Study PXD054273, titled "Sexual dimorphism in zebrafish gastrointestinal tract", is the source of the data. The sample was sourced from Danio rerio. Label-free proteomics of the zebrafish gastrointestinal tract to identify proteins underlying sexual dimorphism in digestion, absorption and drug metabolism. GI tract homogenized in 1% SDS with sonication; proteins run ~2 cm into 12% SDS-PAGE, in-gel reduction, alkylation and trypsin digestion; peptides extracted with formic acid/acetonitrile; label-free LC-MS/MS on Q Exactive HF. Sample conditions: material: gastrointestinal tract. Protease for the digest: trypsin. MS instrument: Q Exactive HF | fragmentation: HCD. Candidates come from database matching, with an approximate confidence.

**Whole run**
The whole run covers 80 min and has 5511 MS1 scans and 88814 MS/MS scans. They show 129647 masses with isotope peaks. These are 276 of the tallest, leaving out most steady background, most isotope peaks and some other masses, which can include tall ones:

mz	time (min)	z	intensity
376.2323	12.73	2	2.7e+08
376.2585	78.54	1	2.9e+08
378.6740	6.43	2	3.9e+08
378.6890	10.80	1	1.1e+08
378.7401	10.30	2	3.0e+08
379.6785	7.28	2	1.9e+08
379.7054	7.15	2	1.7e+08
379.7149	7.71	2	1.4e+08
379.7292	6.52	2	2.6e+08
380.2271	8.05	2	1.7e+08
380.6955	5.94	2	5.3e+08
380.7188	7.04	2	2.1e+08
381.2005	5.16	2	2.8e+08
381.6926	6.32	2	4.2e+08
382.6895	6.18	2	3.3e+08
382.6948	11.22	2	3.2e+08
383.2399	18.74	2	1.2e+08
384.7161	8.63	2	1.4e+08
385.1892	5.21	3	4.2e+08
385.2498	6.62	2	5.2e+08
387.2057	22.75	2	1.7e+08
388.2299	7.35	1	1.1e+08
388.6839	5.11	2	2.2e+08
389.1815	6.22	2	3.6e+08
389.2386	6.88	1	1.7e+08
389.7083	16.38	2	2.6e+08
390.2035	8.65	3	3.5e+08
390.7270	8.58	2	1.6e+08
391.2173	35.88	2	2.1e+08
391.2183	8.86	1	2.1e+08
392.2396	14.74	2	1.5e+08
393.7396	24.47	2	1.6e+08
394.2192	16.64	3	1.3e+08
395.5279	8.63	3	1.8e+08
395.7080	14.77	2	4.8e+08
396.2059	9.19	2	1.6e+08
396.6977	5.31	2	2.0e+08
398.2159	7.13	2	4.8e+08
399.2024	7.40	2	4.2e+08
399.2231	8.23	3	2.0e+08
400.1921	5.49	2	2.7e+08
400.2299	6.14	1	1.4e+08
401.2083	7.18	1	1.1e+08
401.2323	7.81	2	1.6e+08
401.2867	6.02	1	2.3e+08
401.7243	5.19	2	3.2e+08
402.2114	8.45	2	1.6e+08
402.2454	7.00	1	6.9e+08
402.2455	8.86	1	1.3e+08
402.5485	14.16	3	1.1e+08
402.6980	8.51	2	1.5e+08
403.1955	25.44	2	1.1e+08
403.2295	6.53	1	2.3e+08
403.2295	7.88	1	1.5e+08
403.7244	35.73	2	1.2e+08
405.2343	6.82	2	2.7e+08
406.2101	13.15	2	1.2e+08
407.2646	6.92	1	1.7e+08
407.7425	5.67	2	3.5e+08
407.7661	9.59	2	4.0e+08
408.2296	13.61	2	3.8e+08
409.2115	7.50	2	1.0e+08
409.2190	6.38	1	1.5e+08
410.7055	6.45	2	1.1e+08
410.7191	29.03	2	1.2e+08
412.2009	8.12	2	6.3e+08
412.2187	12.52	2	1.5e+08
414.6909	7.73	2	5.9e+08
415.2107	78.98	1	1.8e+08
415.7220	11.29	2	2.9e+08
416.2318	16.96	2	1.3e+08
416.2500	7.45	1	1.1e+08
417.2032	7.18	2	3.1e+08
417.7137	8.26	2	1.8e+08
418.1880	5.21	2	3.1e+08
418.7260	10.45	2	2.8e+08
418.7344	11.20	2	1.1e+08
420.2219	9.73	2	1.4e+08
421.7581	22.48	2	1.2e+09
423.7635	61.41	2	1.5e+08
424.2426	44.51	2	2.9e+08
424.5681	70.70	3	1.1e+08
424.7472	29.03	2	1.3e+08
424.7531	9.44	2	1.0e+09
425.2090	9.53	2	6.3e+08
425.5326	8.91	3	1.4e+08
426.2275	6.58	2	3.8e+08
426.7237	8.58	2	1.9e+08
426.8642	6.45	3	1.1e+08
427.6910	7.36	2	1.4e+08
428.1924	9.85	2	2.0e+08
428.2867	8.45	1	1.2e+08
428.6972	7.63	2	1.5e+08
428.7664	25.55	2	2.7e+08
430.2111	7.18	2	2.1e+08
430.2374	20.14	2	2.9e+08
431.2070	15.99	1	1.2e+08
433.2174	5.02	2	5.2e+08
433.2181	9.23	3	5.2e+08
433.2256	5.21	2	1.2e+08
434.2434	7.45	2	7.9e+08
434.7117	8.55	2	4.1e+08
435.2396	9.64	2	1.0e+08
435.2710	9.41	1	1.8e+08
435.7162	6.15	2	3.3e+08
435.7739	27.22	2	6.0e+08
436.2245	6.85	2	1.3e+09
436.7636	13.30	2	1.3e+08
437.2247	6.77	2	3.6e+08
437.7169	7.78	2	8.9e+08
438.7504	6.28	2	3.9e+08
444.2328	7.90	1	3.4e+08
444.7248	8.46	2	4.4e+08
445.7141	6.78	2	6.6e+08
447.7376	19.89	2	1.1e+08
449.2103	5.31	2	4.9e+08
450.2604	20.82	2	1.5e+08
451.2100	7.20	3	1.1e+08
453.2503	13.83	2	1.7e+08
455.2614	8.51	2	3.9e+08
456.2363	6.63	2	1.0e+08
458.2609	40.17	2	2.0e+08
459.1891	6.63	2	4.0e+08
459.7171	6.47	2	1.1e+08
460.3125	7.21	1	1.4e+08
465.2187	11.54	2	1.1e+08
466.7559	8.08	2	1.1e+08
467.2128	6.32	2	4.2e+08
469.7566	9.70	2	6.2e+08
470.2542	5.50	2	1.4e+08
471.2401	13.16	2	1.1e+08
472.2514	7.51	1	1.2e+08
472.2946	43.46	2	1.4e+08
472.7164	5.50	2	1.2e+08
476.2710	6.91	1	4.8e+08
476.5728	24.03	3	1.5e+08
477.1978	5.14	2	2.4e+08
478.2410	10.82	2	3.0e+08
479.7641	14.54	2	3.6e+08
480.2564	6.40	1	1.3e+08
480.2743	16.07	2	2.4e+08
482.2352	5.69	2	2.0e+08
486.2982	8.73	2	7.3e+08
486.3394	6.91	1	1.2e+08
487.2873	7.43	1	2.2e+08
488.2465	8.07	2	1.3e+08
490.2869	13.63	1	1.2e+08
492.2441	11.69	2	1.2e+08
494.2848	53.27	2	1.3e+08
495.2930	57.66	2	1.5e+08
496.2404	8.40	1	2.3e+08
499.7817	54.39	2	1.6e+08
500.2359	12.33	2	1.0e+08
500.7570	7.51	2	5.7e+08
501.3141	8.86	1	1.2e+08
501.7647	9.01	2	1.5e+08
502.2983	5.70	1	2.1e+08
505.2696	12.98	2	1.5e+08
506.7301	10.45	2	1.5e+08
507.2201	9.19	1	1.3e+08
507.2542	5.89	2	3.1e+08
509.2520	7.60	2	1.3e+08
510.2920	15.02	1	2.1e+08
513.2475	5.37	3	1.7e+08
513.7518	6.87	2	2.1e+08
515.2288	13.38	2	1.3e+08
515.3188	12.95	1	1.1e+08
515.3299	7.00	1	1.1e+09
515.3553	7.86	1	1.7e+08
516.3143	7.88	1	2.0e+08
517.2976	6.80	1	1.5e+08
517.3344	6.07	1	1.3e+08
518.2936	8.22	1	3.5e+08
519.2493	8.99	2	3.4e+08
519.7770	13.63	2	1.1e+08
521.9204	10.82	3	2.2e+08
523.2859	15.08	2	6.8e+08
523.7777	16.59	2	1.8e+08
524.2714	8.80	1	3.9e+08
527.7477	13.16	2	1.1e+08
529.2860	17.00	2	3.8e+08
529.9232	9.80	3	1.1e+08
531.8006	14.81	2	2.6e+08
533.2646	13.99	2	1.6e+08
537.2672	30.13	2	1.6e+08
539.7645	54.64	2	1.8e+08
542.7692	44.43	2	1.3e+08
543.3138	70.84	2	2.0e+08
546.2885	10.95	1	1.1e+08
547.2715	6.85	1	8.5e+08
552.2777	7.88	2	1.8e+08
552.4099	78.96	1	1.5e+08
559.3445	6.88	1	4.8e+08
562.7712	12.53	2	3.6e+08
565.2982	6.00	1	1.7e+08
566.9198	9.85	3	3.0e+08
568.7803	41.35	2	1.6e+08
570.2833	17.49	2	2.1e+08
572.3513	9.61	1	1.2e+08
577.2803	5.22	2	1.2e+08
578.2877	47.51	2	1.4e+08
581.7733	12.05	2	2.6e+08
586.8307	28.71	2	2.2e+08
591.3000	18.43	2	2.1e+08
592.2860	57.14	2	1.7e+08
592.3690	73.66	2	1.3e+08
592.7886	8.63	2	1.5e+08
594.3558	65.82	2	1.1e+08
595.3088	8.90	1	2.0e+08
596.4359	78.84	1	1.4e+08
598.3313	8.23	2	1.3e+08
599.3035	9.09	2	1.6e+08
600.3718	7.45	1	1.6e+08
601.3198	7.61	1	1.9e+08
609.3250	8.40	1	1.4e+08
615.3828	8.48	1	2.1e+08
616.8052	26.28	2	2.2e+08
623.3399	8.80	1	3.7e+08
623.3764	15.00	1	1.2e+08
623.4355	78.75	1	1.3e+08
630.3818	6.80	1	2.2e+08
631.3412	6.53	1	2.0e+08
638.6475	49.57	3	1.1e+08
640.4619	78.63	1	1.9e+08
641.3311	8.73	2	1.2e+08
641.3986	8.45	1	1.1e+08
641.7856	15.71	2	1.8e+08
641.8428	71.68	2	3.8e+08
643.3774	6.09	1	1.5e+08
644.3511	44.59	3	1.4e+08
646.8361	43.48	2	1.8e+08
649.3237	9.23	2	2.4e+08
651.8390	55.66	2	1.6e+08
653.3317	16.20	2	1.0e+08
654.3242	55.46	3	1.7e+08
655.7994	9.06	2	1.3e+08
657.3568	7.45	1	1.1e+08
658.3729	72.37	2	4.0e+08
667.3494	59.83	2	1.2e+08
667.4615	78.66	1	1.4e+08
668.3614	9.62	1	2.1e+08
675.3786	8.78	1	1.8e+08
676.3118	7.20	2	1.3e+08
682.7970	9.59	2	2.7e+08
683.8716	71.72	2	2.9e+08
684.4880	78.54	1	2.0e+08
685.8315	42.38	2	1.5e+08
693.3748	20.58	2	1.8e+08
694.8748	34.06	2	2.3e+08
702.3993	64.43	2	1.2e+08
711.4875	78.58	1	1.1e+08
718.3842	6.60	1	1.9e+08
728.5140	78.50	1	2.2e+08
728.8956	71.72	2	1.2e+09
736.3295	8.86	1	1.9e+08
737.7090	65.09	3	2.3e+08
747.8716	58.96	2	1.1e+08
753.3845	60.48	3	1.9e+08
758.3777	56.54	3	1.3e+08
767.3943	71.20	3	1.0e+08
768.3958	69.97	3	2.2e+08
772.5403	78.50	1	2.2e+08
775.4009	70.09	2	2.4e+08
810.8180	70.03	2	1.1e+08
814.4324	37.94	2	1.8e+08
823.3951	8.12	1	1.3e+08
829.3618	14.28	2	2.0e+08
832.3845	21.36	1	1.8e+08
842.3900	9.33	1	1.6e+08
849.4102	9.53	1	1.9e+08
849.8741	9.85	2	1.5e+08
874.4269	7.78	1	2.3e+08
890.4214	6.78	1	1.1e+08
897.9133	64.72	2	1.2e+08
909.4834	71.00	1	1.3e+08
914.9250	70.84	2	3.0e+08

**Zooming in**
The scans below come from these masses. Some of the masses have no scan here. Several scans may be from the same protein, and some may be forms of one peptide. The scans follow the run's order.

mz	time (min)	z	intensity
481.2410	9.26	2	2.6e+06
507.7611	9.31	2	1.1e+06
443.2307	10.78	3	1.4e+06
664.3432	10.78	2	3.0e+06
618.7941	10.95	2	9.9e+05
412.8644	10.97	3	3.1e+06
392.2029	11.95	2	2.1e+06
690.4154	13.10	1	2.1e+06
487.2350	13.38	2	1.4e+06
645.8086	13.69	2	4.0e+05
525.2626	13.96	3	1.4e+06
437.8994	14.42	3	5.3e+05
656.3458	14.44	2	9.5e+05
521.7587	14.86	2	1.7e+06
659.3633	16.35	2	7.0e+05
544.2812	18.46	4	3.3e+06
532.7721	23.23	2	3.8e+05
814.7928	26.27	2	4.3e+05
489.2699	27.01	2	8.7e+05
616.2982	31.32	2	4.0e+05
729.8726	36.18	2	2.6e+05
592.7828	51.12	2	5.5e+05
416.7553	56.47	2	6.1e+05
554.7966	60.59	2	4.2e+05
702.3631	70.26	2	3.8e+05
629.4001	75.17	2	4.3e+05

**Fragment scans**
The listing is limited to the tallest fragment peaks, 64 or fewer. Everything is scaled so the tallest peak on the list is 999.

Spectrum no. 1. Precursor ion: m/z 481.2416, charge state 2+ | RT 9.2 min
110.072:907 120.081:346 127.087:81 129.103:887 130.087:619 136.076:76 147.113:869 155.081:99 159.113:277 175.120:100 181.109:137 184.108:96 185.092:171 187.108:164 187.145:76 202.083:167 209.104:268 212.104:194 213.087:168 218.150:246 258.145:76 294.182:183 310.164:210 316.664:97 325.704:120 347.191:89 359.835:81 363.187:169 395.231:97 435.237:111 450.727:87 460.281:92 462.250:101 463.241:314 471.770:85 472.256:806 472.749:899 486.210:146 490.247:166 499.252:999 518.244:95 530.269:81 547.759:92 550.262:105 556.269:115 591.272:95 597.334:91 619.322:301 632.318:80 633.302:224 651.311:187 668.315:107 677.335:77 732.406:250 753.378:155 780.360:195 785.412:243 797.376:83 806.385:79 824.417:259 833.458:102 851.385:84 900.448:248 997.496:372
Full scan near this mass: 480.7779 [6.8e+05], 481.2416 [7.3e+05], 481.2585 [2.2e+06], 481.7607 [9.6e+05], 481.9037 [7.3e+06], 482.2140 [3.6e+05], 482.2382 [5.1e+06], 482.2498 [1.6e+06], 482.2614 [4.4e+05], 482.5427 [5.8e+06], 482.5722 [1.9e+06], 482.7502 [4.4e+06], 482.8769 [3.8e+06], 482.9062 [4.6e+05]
Peak assignments: 147.113: y1 +K, 363.187: y3 +SE, 753.378: y6 +NYL, 824.417: y7 +A, 209.104: b2 +HA, 486.210: b4 +NY, 129.103: y1-H2O, 130.087: y1-NH3, 258.145: y2-H2O, 668.315: b6-H2O, 181.109: a2, 110.072: imm H, 136.076: imm Y
Call: HANYLSEK, 0.99
From: Macrophage-expressed gene 1 protein (mpeg1.1, Q7SXE0)

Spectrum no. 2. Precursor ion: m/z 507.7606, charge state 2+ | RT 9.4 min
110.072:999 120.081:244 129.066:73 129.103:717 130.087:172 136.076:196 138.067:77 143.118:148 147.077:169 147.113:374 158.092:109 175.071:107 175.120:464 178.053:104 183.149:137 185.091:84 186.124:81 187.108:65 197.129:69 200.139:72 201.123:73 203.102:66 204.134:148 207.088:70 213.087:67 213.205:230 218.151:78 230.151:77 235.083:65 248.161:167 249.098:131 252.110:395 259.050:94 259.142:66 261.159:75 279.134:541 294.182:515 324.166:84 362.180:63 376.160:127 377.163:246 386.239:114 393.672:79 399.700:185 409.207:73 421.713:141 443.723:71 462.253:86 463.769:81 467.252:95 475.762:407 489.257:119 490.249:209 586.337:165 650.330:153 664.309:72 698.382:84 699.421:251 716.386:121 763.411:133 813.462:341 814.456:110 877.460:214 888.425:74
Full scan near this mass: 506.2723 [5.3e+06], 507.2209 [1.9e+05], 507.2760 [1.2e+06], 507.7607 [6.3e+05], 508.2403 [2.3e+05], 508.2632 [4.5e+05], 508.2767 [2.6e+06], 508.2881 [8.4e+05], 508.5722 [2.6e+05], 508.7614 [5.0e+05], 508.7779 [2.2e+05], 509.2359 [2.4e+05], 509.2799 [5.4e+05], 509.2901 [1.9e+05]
Peak assignments: 175.120: y1 +R, 650.330: y6, 763.411: y7 +I, 877.460: y8 +N, 252.110: b2 +HN, 158.092: y1-NH3, 259.142: y2-NH3, 586.337: y6-CH4SO, 699.421: y7-CH4SO, 813.462: y8-CH4SO, 235.083: b2-NH3, 475.762: precursor-CH4SO²⁺, 110.072: imm H
Call: HNIGM[Oxidation]GITR, 0.99
From: Alpha-1,6-mannosyl-glycoprotein 2-beta-N-acetylglucosaminyltransferase (si:ch73-91k6.2, E7FDN9)

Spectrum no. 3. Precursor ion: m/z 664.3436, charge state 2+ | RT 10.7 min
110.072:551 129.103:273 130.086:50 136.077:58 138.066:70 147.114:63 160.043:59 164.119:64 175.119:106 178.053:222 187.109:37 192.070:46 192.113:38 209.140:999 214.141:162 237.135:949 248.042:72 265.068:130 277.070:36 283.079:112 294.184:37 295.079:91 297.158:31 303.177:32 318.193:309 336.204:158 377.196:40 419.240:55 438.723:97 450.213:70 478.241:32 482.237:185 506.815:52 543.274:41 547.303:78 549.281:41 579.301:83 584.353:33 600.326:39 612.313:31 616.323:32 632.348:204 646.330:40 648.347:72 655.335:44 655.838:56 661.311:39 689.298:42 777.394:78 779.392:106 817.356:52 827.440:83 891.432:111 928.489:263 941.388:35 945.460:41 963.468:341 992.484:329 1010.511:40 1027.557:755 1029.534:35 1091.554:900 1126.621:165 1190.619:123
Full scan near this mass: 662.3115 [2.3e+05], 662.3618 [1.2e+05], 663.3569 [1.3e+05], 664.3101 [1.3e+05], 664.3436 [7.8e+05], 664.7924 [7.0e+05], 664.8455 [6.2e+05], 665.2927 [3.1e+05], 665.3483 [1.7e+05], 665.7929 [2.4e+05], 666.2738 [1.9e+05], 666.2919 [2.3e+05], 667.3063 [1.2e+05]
Peak assignments: 175.119: y1 +R, 303.177: y2 +Q, 450.213: y3 +M[Oxidation], 549.281: y4 +V, 648.347: y5 +V, 777.394: y6 +E, 891.432: y7 +N, 992.484: y8 +T, 1091.554: y9 +V, 1190.619: y10 +V, 237.135: b2 +HV, 336.204: b3 +V, 779.392: b7, 584.353: y5-CH4SO, 827.440: y7-CH4SO, 928.489: y8-CH4SO, 1027.557: y9-CH4SO, 1126.621: y10-CH4SO, 318.193: b3-H2O, 419.240: b4-H2O, 209.140: a2, 632.348: precursor-CH4SO²⁺, 655.335: precursor-H2O²⁺, 655.838: precursor-NH3²⁺, 110.072: imm H
Call: HVVTNEVVM[Oxidation]QR, 0.99
From: Gelsolin (gsna, F1QUM3)

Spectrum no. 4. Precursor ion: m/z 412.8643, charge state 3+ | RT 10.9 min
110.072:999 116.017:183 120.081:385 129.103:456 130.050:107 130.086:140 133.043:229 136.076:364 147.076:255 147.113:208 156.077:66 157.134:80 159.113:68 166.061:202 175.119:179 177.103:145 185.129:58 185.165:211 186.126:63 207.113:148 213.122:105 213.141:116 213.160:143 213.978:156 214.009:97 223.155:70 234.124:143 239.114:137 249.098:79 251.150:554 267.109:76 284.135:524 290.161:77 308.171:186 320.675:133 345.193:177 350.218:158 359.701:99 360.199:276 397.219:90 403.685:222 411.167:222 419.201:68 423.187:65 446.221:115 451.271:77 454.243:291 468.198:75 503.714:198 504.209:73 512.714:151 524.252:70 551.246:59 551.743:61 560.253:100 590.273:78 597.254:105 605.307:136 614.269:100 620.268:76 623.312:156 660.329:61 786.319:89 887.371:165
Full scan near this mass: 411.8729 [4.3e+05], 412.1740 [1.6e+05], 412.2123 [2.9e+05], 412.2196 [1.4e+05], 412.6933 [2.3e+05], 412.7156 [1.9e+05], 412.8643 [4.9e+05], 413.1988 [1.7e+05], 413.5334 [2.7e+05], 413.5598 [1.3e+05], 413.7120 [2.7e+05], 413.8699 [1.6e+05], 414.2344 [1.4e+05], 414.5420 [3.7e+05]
Peak assignments: 147.076: y1 +Q, 284.135: y2 +H, 397.219: y3 +L, 454.243: y4 +G, 614.269: y5 +C[Carbamidomethyl], 786.319: y7 +GD, 887.371: y8 +T, 512.714: y9²⁺ +H, 213.160: b2 +VI, 350.218: b3 +H, 451.271: b4 +T, 623.312: b6 +GD, 130.050: y1-NH3, 267.109: y2-NH3, 597.254: y5-NH3, 503.714: y9-H2O²⁺, 504.209: y9-NH3²⁺, 560.253: y10-H2O²⁺, 605.307: b6-H2O, 185.165: a2, 308.171: int. GLH, 110.072: imm H, 133.043: imm C(cam)
Call: VIHTGDC[Carbamidomethyl]GLHQ, 0.99
From: Alpha-1,6-mannosyl-glycoprotein 2-beta-N-acetylglucosaminyltransferase (si:ch73-91k6.2, E7FDN9)

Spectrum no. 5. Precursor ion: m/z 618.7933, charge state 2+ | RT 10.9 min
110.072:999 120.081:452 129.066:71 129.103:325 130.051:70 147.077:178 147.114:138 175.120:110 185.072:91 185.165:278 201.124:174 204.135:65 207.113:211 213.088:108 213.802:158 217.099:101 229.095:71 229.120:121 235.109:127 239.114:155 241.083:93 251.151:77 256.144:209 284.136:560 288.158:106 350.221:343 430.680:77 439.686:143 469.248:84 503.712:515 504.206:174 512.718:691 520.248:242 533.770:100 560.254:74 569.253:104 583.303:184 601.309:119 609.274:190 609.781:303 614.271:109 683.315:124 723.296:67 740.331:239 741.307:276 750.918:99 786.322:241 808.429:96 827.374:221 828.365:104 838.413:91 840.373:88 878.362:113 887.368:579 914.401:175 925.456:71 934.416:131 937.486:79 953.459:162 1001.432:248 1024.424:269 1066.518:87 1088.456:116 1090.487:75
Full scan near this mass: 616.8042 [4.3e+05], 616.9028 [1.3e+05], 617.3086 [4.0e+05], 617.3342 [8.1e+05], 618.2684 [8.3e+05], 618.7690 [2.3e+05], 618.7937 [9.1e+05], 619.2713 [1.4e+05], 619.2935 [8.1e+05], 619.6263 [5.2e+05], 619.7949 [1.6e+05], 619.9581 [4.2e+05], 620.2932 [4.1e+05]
Same neutral mass as scan 4, at another charge and at about the same time. Shared peaks include scan 4's b3, y1, y2, y5, y7, y8 and y9²⁺.
Peak assignments: 147.077: y1 +Q, 284.136: y2 +H, 614.271: y5 +C[Carbamidomethyl]GL, 786.322: y7 +GD, 887.368: y8 +T, 1024.424: y9 +H, 512.718: y9²⁺, 569.253: y10²⁺ +I, 350.221: b3 +VIH, 840.373: b8, 953.459: b9 +L, 129.066: y1-H2O, 130.051: y1-NH3, 503.712: y9-H2O²⁺, 504.206: y9-NH3²⁺, 560.254: y10-H2O²⁺, 185.165: a2, 925.456: a9, 609.781: precursor-H2O²⁺, 239.114: int. HT, 251.151: int. IH, 110.072: imm H
Call: VIHTGDC[Carbamidomethyl]GLHQ, 0.99
From: Alpha-1,6-mannosyl-glycoprotein 2-beta-N-acetylglucosaminyltransferase (si:ch73-91k6.2, E7FDN9)

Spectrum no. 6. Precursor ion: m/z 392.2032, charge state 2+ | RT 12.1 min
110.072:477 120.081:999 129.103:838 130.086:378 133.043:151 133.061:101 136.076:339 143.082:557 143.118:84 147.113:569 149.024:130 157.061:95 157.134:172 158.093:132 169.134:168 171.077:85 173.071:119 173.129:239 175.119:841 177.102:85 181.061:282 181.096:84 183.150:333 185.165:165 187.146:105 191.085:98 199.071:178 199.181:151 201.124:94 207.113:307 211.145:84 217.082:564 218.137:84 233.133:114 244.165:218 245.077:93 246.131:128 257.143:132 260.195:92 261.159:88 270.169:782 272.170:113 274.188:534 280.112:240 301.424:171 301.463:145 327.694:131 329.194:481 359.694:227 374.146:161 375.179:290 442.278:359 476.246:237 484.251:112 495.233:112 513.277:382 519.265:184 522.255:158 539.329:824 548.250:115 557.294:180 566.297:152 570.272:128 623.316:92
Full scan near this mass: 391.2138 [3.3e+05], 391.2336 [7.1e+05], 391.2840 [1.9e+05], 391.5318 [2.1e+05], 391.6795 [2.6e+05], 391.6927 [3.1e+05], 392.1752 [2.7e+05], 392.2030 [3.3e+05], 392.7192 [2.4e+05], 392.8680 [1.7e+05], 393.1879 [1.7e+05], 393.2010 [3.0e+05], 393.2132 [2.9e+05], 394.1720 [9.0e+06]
Peak assignments: 175.119: y1 +R, 272.170: y2 +P, 329.194: y3 +G, 442.278: y4 +L, 539.329: y5 +P, 270.169: y5²⁺, 245.077: b2 +DE, 158.093: y1-NH3, 217.082: a2
Call: DEPLGPR, 0.80
From: Uncharacterized protein si:ch211-210c8.6 (si:ch211-210c8.6, A0A8M9PFL7), if the peptide is right

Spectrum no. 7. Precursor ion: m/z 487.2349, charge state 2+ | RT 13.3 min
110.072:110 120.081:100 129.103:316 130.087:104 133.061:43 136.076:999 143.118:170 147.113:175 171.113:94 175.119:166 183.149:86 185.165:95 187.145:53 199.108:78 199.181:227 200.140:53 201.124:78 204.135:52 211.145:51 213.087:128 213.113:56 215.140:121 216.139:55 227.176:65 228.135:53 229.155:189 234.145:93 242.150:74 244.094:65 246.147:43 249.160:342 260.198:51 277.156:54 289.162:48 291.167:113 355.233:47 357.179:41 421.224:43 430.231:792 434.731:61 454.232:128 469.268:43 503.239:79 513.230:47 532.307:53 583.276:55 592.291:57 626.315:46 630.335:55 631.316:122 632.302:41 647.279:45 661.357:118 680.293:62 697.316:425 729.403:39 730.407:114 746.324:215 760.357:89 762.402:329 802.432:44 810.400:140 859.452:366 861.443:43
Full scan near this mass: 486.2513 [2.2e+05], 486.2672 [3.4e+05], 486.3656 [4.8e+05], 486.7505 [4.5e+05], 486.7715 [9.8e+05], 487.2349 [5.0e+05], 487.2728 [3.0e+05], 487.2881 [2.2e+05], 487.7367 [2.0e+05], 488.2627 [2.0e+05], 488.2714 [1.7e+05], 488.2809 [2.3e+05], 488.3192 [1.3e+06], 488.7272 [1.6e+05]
Peak assignments: 147.113: y1 +K, 234.145: y2 +S, 291.167: y3 +G, 454.232: y4 +Y, 583.276: y5 +E, 697.316: y6 +N, 810.400: y7 +L, 277.156: b2 +YL, 129.103: y1-H2O, 130.087: y1-NH3, 216.139: y2-H2O, 680.293: y6-NH3, 249.160: a2, 357.179: int. LNE, 136.076: imm Y
Call: YLNEYGSK, 0.99
From: N-acetylglucosamine-6-sulfatase (gnsa, Q4V902)

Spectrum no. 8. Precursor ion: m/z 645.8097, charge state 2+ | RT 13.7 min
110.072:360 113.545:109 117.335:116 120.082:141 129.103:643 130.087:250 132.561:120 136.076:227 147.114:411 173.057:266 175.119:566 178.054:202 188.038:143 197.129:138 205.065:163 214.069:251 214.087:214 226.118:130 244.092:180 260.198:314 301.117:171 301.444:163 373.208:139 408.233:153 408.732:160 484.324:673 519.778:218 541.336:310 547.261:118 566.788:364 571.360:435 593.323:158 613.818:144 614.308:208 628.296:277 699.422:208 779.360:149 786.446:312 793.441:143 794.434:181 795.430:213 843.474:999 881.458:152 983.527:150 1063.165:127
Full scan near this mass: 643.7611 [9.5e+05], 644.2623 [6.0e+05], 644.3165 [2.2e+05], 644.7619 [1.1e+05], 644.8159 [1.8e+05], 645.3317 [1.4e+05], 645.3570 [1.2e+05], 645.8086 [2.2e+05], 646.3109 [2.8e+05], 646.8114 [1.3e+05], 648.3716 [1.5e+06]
Peak assignments: 175.119: y1 +R, 484.324: y4 +PVL, 571.360: y5 +S, 699.422: y6 +Q, 786.446: y7 +S, 843.474: y8 +G, 173.057: b2 +DG, 244.092: b3 +A, 301.117: b4 +G, 983.527: y10-CH4SO
Call: DGAGM[Oxidation]GSQSPVLR, 0.99
From: Polypyrimidine tract-binding protein 1 (ptbp1a, Q503D3)

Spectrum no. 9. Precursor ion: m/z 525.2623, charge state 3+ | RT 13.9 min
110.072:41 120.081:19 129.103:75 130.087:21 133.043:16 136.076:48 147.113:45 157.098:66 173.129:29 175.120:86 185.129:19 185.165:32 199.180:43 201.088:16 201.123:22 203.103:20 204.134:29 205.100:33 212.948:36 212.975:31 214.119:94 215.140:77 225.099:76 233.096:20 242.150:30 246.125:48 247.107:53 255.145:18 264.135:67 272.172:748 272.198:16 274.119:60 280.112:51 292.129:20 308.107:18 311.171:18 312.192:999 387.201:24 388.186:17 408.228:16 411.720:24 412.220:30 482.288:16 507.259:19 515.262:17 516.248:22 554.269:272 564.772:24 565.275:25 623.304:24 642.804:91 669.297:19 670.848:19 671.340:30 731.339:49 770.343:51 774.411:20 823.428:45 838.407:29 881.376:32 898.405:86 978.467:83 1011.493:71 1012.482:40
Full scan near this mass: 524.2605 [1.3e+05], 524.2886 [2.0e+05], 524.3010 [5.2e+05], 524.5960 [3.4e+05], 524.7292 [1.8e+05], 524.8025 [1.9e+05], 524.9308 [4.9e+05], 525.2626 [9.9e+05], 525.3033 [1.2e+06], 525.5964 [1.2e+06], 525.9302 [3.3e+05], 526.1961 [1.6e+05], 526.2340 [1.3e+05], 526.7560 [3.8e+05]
Peak assignments: 175.120: y1 +R, 272.172: y2 +P, 387.201: y3 +D, 292.129: b2 +QY, 255.145: y2-NH3, 274.119: b2-H2O, 388.186: b3-NH3, 515.262: b4-H2O, 516.248: b4-NH3, 731.339: b6-H2O, 642.804: b11-H2O²⁺, 264.135: a2, 554.269: int. PANRD, 136.076: imm Y
Call: QYIQTDPANRDPR, 0.55
From: Gelsolin (gsna, F1QUM3), if the peptide is right

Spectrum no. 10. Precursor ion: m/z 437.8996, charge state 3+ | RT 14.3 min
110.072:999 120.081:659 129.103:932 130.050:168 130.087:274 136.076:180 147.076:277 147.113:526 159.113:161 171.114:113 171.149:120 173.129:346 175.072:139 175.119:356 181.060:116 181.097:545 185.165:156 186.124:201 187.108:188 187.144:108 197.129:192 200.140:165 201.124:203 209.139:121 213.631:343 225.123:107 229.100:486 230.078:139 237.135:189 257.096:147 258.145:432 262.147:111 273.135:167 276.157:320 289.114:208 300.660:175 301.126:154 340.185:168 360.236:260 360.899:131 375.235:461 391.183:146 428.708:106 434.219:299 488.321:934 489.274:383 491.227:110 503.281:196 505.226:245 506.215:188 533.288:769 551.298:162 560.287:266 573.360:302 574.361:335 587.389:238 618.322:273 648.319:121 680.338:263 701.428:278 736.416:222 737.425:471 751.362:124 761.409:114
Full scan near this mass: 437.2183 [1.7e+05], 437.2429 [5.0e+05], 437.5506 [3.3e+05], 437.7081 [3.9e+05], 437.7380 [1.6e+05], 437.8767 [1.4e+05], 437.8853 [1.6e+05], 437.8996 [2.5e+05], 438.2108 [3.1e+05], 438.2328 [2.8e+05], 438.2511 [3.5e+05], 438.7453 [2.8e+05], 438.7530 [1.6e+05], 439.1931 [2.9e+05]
Relative to scan 3, this peptide measures about 16.00 Da lighter. Recurring here: scan 3's b2 and y1. Shifted by that mass: scan 3's y3 to 434.219, y4 to 533.288.
Peak assignments: 175.119: y1 +R, 434.219: y3 +MQ, 533.288: y4 +V, 237.135: b2 +HV, 551.298: b5 +VTN, 680.338: b6 +E, 560.287: b10-H2O²⁺, 209.139: a2, 110.072: imm H
Call: HVVTNEVVMQR, 0.99
From: Gelsolin (gsna, F1QUM3)

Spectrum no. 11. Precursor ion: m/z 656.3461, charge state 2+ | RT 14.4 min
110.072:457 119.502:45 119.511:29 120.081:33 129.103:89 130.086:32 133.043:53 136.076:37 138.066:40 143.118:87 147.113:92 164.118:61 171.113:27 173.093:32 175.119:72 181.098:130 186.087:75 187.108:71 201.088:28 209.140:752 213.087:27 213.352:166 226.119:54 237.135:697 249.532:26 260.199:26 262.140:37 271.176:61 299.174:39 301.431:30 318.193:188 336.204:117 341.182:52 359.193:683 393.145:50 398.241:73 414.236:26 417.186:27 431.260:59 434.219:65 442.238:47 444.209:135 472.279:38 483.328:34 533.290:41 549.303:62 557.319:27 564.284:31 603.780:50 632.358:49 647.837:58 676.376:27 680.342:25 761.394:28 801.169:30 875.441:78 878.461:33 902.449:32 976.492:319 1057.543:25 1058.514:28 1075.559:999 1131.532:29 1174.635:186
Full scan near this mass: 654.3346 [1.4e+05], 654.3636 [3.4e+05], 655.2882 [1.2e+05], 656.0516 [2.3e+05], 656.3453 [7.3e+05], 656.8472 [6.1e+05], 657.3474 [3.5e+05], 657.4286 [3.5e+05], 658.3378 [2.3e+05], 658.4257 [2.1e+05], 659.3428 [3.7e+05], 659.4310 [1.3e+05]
The same neutral mass as scan 10, in a different charge state and at about the same time. The peaks in common include that scan's b2, b6, y1, y3 and y4.
Peak assignments: 175.119: y1 +R, 434.219: y3 +MQ, 533.290: y4 +V, 632.358: y5 +V, 761.394: y6 +E, 875.441: y7 +N, 976.492: y8 +T, 1075.559: y9 +V, 1174.635: y10 +V, 237.135: b2 +HV, 336.204: b3 +V, 680.342: b6 +TNE, 1057.543: y9-H2O, 318.193: b3-H2O, 209.140: a2, 647.837: precursor-NH3²⁺, 414.236: int. VVTN, 444.209: int. VTNE, 110.072: imm H
Call: HVVTNEVVMQR, 0.99
From: Gelsolin (gsna, F1QUM3)

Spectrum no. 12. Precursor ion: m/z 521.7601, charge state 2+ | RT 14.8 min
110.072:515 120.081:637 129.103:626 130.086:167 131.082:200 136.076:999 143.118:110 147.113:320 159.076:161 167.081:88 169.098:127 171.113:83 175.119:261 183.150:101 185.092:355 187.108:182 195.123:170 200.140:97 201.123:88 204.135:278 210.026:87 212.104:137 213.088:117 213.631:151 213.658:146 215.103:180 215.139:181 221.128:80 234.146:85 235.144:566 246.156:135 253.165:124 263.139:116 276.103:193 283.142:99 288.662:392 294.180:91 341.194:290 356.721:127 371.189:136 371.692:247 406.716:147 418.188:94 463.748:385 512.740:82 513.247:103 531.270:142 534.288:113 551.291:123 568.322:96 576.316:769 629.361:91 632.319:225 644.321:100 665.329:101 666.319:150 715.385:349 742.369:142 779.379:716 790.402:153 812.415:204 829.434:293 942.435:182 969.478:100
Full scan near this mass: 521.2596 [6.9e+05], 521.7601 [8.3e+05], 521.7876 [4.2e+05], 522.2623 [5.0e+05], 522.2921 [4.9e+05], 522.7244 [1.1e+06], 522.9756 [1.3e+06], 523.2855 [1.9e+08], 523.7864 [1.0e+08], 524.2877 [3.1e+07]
Peak assignments: 147.113: y1 +K, 204.135: y2 +G, 341.194: y3 +H, 568.322: y5 +NI, 715.385: y6 +F, 829.434: y7 +N, 463.748: y8²⁺ +P, 213.088: b2 +DP, 129.103: y1-H2O, 130.086: y1-NH3, 187.108: y2-NH3, 551.291: y5-NH3, 185.092: a2, 110.072: imm H, 120.081: imm F
Call: DPNFNIHGK at M+1, 0.99
From: N-acetylglucosamine-6-sulfatase (gnsa, Q4V902)

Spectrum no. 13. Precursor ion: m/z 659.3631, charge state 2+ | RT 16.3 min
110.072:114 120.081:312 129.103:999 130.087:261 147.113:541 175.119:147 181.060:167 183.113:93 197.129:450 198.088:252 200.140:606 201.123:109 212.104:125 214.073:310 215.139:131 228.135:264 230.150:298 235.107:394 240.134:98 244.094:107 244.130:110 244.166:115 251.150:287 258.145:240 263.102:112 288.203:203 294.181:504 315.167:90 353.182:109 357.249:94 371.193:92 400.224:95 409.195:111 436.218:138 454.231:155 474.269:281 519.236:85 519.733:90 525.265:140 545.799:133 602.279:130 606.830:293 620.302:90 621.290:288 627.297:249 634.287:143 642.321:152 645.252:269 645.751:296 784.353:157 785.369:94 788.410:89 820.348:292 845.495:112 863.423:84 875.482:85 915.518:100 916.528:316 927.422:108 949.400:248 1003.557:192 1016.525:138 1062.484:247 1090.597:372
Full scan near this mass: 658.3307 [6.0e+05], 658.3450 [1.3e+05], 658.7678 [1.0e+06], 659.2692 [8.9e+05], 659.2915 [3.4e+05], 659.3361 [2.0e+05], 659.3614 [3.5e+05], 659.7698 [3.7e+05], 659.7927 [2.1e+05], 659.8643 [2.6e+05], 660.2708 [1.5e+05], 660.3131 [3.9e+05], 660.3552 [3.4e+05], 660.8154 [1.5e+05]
Peak assignments: 147.113: y1 +K, 357.249: y3 +PI, 845.495: y7, 1003.557: y9 +GT, 1090.597: y10 +S, 545.799: y10²⁺, 228.135: b2 +NL, 315.167: b3 +S, 129.103: y1-H2O, 130.087: y1-NH3, 200.140: a2
Call: NLSGTC[Carbamidomethyl]ISKPIK, 0.75
From: Alpha-1,6-mannosyl-glycoprotein 2-beta-N-acetylglucosaminyltransferase (si:ch73-91k6.2, E7FDN9), if the peptide is right

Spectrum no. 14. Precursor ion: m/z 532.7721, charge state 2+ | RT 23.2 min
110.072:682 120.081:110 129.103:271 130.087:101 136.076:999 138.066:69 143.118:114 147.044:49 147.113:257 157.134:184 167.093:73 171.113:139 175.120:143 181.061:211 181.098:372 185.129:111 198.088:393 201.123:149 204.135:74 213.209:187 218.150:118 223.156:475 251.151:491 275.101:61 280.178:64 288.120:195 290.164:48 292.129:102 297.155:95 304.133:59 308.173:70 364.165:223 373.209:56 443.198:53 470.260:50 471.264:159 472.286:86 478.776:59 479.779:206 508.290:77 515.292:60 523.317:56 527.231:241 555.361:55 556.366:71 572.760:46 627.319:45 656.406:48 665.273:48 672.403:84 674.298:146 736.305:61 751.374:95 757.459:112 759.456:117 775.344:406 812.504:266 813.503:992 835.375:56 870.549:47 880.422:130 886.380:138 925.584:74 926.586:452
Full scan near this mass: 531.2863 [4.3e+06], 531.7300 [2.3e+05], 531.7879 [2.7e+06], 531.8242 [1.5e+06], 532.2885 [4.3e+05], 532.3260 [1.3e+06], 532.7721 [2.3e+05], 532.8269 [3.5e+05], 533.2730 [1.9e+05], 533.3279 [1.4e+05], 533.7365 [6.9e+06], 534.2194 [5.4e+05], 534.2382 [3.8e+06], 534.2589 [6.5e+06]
Peak assignments: 175.120: y1 +R, 508.290: y4 +GYI, 751.374: y6 +NE, 880.422: y7 +E, 185.129: b2 +AL, 157.134: a2, 136.076: imm Y
Call: ALENEGYIR, 0.55
From: Serine/threonine-protein phosphatase 4 regulatory subunit 3 (smek1, Q5SP90), if the peptide is right

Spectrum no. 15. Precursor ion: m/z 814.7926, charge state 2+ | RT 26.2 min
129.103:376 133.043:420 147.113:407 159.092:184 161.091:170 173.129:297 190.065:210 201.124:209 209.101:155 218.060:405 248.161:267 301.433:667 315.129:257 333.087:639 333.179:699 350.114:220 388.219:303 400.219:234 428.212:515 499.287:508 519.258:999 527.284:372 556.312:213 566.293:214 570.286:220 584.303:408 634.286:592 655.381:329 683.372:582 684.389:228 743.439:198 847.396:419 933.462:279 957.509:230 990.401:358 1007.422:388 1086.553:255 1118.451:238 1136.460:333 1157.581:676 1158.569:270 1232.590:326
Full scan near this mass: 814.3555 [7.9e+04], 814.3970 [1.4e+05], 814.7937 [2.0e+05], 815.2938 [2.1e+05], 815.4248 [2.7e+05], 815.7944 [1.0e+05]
Peak assignments: 147.113: y1 +K, 333.179: y3 +GE, 519.258: y4 +W, 634.286: y5 +D, 847.396: y7 +NV, 1007.422: y8 +C[Carbamidomethyl], 1136.460: y9 +E, 218.060: b2 +C[Carbamidomethyl]G, 333.087: b3 +D, 129.103: y1-H2O, 990.401: y8-NH3, 1118.451: y9-H2O, 133.043: a1, 190.065: a2, 159.092: imm W
Call: C[Carbamidomethyl]GDC[Carbamidomethyl]EC[Carbamidomethyl]NVDWGEK, 0.99
From: Tmem50a protein (tmem50a, Q803R8)

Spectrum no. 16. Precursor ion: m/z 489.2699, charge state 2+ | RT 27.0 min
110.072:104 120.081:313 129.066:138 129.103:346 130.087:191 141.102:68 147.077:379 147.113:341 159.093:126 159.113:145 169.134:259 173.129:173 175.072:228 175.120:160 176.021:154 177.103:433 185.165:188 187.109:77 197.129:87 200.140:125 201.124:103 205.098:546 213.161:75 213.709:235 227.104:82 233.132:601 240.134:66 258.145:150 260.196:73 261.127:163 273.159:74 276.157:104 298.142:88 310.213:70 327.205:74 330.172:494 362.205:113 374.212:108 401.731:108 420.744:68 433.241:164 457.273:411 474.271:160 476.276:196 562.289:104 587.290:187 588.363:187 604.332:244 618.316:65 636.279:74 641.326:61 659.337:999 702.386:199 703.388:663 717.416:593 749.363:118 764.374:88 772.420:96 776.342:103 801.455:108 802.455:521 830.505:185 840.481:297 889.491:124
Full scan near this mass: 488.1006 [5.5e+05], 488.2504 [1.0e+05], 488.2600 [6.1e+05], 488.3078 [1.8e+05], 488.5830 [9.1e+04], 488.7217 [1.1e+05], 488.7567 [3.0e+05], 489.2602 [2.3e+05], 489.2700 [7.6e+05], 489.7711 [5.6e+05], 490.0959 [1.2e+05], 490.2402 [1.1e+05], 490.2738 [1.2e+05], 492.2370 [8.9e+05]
Peak assignments: 147.113: y1 +K, 276.157: y2 +E, 476.276: y4 +SL, 604.332: y5 +Q, 717.416: y6 +I, 830.505: y7 +L, 261.127: b2 +M[Oxidation]L, 374.212: b3 +I, 702.386: b6 +QSL, 129.103: y1-H2O, 130.087: y1-NH3, 258.145: y2-H2O, 197.129: b2-CH4SO, 310.213: b3-CH4SO, 233.132: a2, 457.273: precursor-CH4SO²⁺
Call: M[Oxidation]LIQSLEK, 0.99
From: Alpha-1,6-mannosyl-glycoprotein 2-beta-N-acetylglucosaminyltransferase (si:ch73-91k6.2, E7FDN9)

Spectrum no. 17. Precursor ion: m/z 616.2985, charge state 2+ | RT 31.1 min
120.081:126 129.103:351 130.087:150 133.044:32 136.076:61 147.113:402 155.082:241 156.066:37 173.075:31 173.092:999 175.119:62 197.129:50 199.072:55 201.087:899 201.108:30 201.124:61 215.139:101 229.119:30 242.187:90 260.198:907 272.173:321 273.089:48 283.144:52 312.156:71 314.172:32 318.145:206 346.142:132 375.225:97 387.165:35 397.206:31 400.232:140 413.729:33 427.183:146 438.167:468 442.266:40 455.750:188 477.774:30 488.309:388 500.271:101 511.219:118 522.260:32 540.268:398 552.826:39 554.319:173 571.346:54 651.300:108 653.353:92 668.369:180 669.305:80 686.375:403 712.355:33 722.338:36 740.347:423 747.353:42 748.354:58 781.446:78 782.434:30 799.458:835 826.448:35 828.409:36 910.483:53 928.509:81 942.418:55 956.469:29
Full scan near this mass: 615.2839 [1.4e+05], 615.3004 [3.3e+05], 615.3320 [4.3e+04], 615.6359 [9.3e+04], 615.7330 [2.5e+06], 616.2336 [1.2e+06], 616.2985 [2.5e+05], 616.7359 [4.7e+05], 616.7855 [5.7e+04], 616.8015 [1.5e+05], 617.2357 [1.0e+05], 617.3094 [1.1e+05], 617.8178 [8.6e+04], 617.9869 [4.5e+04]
Peak assignments: 175.119: y1 +R, 272.173: y2 +P, 668.369: y6, 828.409: y7 +C[Carbamidomethyl], 956.469: y8 +Q, 387.165: b3-NH3, 942.418: b8-H2O, 120.081: imm F, 133.044: imm C(cam)
Call: QFQC[Carbamidomethyl]PIADPR, 0.55
From: OCIA domain-containing 2 (ociad2, Q5RHX2), if the peptide is right

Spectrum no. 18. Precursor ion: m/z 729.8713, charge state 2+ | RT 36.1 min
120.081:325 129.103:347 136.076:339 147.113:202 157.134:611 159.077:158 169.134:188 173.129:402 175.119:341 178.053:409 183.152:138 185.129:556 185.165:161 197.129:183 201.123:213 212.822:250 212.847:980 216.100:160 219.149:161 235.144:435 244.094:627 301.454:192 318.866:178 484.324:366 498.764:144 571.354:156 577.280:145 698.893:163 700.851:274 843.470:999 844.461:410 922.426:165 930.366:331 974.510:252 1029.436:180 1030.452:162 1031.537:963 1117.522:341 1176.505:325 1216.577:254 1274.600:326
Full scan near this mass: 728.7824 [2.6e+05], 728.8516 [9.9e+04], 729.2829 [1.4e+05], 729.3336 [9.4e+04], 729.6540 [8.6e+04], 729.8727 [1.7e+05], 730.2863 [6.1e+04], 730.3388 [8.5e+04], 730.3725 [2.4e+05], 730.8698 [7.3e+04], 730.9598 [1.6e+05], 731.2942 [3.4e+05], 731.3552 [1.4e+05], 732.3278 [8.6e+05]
Compared with scan 8, this peptide measures about 168.12 Da heavier. The peaks in common include that scan's y1, y4, y5 and y8.
Peak assignments: 175.119: y1 +R, 484.324: y4 +PVL, 571.354: y5 +S, 843.470: y8 +GSQ, 974.510: y9 +M, 1031.537: y10 +G, 1274.600: y13 +DGA, 185.129: b2 +AI, 157.134: a2, 244.094: int. DGA
Call: AIDGAGMGSQSPVLR, 0.99
From: Polypyrimidine tract-binding protein 1 (ptbp1a, Q503D3)

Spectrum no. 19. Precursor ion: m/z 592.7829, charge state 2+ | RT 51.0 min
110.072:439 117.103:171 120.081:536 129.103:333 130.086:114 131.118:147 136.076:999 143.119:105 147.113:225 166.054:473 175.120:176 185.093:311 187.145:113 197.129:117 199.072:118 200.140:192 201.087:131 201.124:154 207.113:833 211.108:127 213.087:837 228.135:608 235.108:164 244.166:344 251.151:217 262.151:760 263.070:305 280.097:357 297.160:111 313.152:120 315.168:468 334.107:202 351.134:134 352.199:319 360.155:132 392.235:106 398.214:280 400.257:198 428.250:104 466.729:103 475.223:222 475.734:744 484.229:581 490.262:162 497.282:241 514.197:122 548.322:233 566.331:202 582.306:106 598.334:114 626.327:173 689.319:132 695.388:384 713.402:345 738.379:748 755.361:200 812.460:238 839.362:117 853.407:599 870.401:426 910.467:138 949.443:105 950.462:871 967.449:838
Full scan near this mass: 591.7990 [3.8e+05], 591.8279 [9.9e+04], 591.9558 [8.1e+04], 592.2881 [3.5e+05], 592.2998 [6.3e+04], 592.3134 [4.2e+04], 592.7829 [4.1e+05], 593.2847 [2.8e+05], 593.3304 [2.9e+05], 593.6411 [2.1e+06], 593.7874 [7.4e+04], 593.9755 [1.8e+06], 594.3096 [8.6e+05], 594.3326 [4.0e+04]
Peak assignments: 175.120: y1 +R, 262.151: y2 +S, 490.262: y4 +LD, 738.379: y6 +FT, 853.407: y7 +D, 950.462: y8 +P, 475.734: y8²⁺, 235.108: b2 +AY, 360.155: y3-NH3, 466.729: y8-H2O²⁺, 207.113: a2, 689.319: int. PDFTLD, 120.081: imm F, 136.076: imm Y
Call: AYPDFTLDSR, 0.99
From: Macrophage-expressed gene 1 protein (mpeg1.1, Q7SXE0)
Likely interfering peptide: TIHLTFVPDEEVGGHK, 3+, precursor 593.64. Ions: 147.113: y1, 352.199: b3, 398.214: y4, 497.282: y5, 566.331: b5, 626.327: y6, 713.402: b6, 870.401: y8, 967.449: y9

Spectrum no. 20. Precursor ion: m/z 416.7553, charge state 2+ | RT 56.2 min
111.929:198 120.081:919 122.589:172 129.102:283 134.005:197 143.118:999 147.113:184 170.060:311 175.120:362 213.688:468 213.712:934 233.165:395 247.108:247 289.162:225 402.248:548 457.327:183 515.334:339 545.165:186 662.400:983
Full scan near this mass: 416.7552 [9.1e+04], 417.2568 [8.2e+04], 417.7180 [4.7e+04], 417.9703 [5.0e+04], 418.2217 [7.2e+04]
Peak assignments: 175.120: y1 +R, 289.162: y2 +N, 402.248: y3 +L, 515.334: y4 +L, 662.400: y5 +F, 143.118: a2, 120.081: imm F
Call: GIFLLNR, 0.95
From: Serine/threonine-protein phosphatase 4 regulatory subunit 3 (smek1, Q5SP90)

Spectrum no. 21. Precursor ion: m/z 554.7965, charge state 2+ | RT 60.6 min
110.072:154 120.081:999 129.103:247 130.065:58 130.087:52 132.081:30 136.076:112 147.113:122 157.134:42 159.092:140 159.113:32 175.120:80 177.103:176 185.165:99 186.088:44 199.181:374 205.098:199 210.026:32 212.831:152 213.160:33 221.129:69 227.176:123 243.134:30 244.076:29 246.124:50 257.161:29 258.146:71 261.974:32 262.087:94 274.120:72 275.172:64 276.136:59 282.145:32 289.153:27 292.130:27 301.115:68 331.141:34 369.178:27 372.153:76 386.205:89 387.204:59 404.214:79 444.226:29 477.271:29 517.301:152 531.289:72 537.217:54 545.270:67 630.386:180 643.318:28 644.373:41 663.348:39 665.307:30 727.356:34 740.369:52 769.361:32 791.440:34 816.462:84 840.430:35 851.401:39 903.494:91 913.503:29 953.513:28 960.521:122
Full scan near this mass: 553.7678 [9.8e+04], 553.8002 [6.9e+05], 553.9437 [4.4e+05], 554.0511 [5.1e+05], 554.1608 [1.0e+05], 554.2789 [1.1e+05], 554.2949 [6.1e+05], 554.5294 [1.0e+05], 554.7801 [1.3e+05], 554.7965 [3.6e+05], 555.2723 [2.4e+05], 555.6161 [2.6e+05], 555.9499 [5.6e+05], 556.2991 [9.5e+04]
Peak assignments: 147.113: y1 +K, 275.172: y2 +Q, 404.214: y3 +E, 517.301: y4 +I, 630.386: y5 +L, 816.462: y6 +W, 903.494: y7 +S, 960.521: y8 +G, 205.098: b2 +FG, 292.130: b3 +S, 129.103: y1-H2O, 130.087: y1-NH3, 257.161: y2-H2O, 258.146: y2-NH3, 386.205: y3-H2O, 274.120: b3-H2O, 177.103: a2, 199.181: int. LI-CO, 227.176: int. LI, 243.134: int. IE, 331.141: int. GSW, 387.204: int. SWL, 444.226: int. GSWL, 120.081: imm F, 159.092: imm W
Call: FGSWLIEQK at M+1, 0.99
From: ABC-type xenobiotic transporter (abcb4, E7F1E3)

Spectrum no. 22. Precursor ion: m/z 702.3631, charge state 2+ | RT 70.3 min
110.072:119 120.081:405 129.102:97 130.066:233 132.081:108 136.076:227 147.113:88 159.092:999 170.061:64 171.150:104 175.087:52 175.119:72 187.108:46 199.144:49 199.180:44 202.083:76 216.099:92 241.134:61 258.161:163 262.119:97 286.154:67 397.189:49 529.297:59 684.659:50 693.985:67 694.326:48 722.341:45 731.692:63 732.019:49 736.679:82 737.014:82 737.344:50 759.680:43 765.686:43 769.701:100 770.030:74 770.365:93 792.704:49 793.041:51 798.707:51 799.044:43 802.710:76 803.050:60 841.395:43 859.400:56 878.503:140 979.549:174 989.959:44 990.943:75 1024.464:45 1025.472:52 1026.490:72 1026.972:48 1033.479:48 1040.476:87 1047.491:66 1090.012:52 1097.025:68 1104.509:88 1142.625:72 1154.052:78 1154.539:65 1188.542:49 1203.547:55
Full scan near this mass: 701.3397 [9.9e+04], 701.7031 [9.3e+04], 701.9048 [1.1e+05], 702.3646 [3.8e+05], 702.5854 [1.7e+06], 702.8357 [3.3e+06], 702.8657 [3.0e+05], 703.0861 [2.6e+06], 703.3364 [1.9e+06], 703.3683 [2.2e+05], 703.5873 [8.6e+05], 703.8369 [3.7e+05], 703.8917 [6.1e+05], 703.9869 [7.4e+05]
Peak assignments: 147.113: y1 +K, 878.503: y8, 979.549: y9 +T, 1142.625: y10 +Y, 262.119: b3 +GGF, 129.102: y1-H2O, 120.081: imm F, 136.076: imm Y
Call: GGFYTGDAYLVLK, 0.75
From: Gelsolin (gsna, F1QUM3), if the peptide is right

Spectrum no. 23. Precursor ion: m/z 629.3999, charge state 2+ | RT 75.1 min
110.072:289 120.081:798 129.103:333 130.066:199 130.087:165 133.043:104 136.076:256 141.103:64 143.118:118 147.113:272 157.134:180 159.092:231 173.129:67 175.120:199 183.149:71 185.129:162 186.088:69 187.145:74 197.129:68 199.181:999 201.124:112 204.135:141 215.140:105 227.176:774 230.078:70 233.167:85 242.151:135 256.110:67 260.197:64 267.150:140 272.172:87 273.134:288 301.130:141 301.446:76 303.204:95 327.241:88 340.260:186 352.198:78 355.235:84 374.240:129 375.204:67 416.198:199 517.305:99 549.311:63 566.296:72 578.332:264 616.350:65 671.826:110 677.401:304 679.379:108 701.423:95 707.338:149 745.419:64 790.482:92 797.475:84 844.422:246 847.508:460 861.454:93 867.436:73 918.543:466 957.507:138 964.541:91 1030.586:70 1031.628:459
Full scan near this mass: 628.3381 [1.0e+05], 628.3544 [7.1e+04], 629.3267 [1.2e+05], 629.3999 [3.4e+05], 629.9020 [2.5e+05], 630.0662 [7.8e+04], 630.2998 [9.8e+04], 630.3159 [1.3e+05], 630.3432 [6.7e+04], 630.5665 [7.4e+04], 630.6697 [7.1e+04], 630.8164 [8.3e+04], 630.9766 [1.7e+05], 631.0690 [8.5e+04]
Peak assignments: 147.113: y1 +K, 204.135: y2 +G, 303.204: y3 +V, 374.240: y4 +A, 578.332: y6 +GF, 677.401: y7 +V, 790.482: y8 +I, 847.508: y9 +G, 918.543: y10 +A, 1031.628: y11 +L, 227.176: b2 +LI, 340.260: b3 +L, 129.103: y1-H2O, 130.087: y1-NH3, 199.181: a2, 157.134: int. LA-CO, 185.129: int. LA, 242.151: int. LAG, 355.235: int. ILAG, 375.204: int. VGFA, 120.081: imm F
Call: LILAGIVGFAVGK, 0.99
From: OCIA domain-containing 2 (ociad2, Q5RHX2)

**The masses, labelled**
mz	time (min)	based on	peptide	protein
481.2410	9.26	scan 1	HANYLSEK	mpeg1.1
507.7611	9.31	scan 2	HNIGM[Oxidation]GITR	si:ch73-91k6.2
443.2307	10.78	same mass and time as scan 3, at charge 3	HVVTNEVVM[Oxidation]QR	gsna
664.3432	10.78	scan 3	HVVTNEVVM[Oxidation]QR	gsna
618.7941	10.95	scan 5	VIHTGDC[Carbamidomethyl]GLHQ	si:ch73-91k6.2
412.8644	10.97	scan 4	VIHTGDC[Carbamidomethyl]GLHQ	si:ch73-91k6.2
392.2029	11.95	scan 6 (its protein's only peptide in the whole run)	DEPLGPR (uncertain)	si:ch211-210c8.6, if the peptide is right (rests on one peptide)
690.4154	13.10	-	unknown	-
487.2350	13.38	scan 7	YLNEYGSK	gnsa
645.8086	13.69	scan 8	DGAGM[Oxidation]GSQSPVLR	ptbp1a
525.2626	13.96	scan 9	QYIQTDPANRDPR (uncertain)	gsna, if the peptide is right
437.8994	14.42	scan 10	HVVTNEVVMQR	gsna
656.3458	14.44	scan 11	HVVTNEVVMQR	gsna
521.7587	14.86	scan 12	DPNFNIHGK at M+1	gnsa
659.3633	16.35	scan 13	NLSGTC[Carbamidomethyl]ISKPIK (uncertain)	si:ch73-91k6.2, if the peptide is right
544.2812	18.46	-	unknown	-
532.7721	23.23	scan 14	ALENEGYIR (uncertain)	smek1, if the peptide is right
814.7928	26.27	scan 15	C[Carbamidomethyl]GDC[Carbamidomethyl]EC[Carbamidomethyl]NVDWGEK	tmem50a
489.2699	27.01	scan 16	M[Oxidation]LIQSLEK	si:ch73-91k6.2
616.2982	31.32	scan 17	QFQC[Carbamidomethyl]PIADPR (uncertain)	ociad2, if the peptide is right
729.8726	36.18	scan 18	AIDGAGMGSQSPVLR	ptbp1a
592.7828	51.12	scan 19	AYPDFTLDSR	mpeg1.1
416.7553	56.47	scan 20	GIFLLNR	smek1
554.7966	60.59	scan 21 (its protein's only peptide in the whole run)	FGSWLIEQK at M+1	abcb4 (rests on one peptide)
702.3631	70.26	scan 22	GGFYTGDAYLVLK (uncertain)	gsna, if the peptide is right
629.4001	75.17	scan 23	LILAGIVGFAVGK	ociad2

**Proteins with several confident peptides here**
- Scans 1 and 19: 2 peptides of Macrophage-expressed gene 1 protein (mpeg1.1, Q7SXE0). These scans cover residues 160-169 and 188-195 of its 718 residues.
- Scans 2, 4, 5 and 16: 3 peptides of Alpha-1,6-mannosyl-glycoprotein 2-beta-N-acetylglucosaminyltransferase (si:ch73-91k6.2, E7FDN9). These scans cover residues 100-107, 284-292 and 339-349 of its 413 residues. Scan 13 may belong here too.
- Scans 7 and 12: 2 peptides of N-acetylglucosamine-6-sulfatase (gnsa, Q4V902). These scans cover residues 136-143 and 242-250 of its 538 residues.
- Scans 8 and 18: 2 peptides of Polypyrimidine tract-binding protein 1 (ptbp1a, Q503D3). These scans cover residues 181-195 of its 574 residues.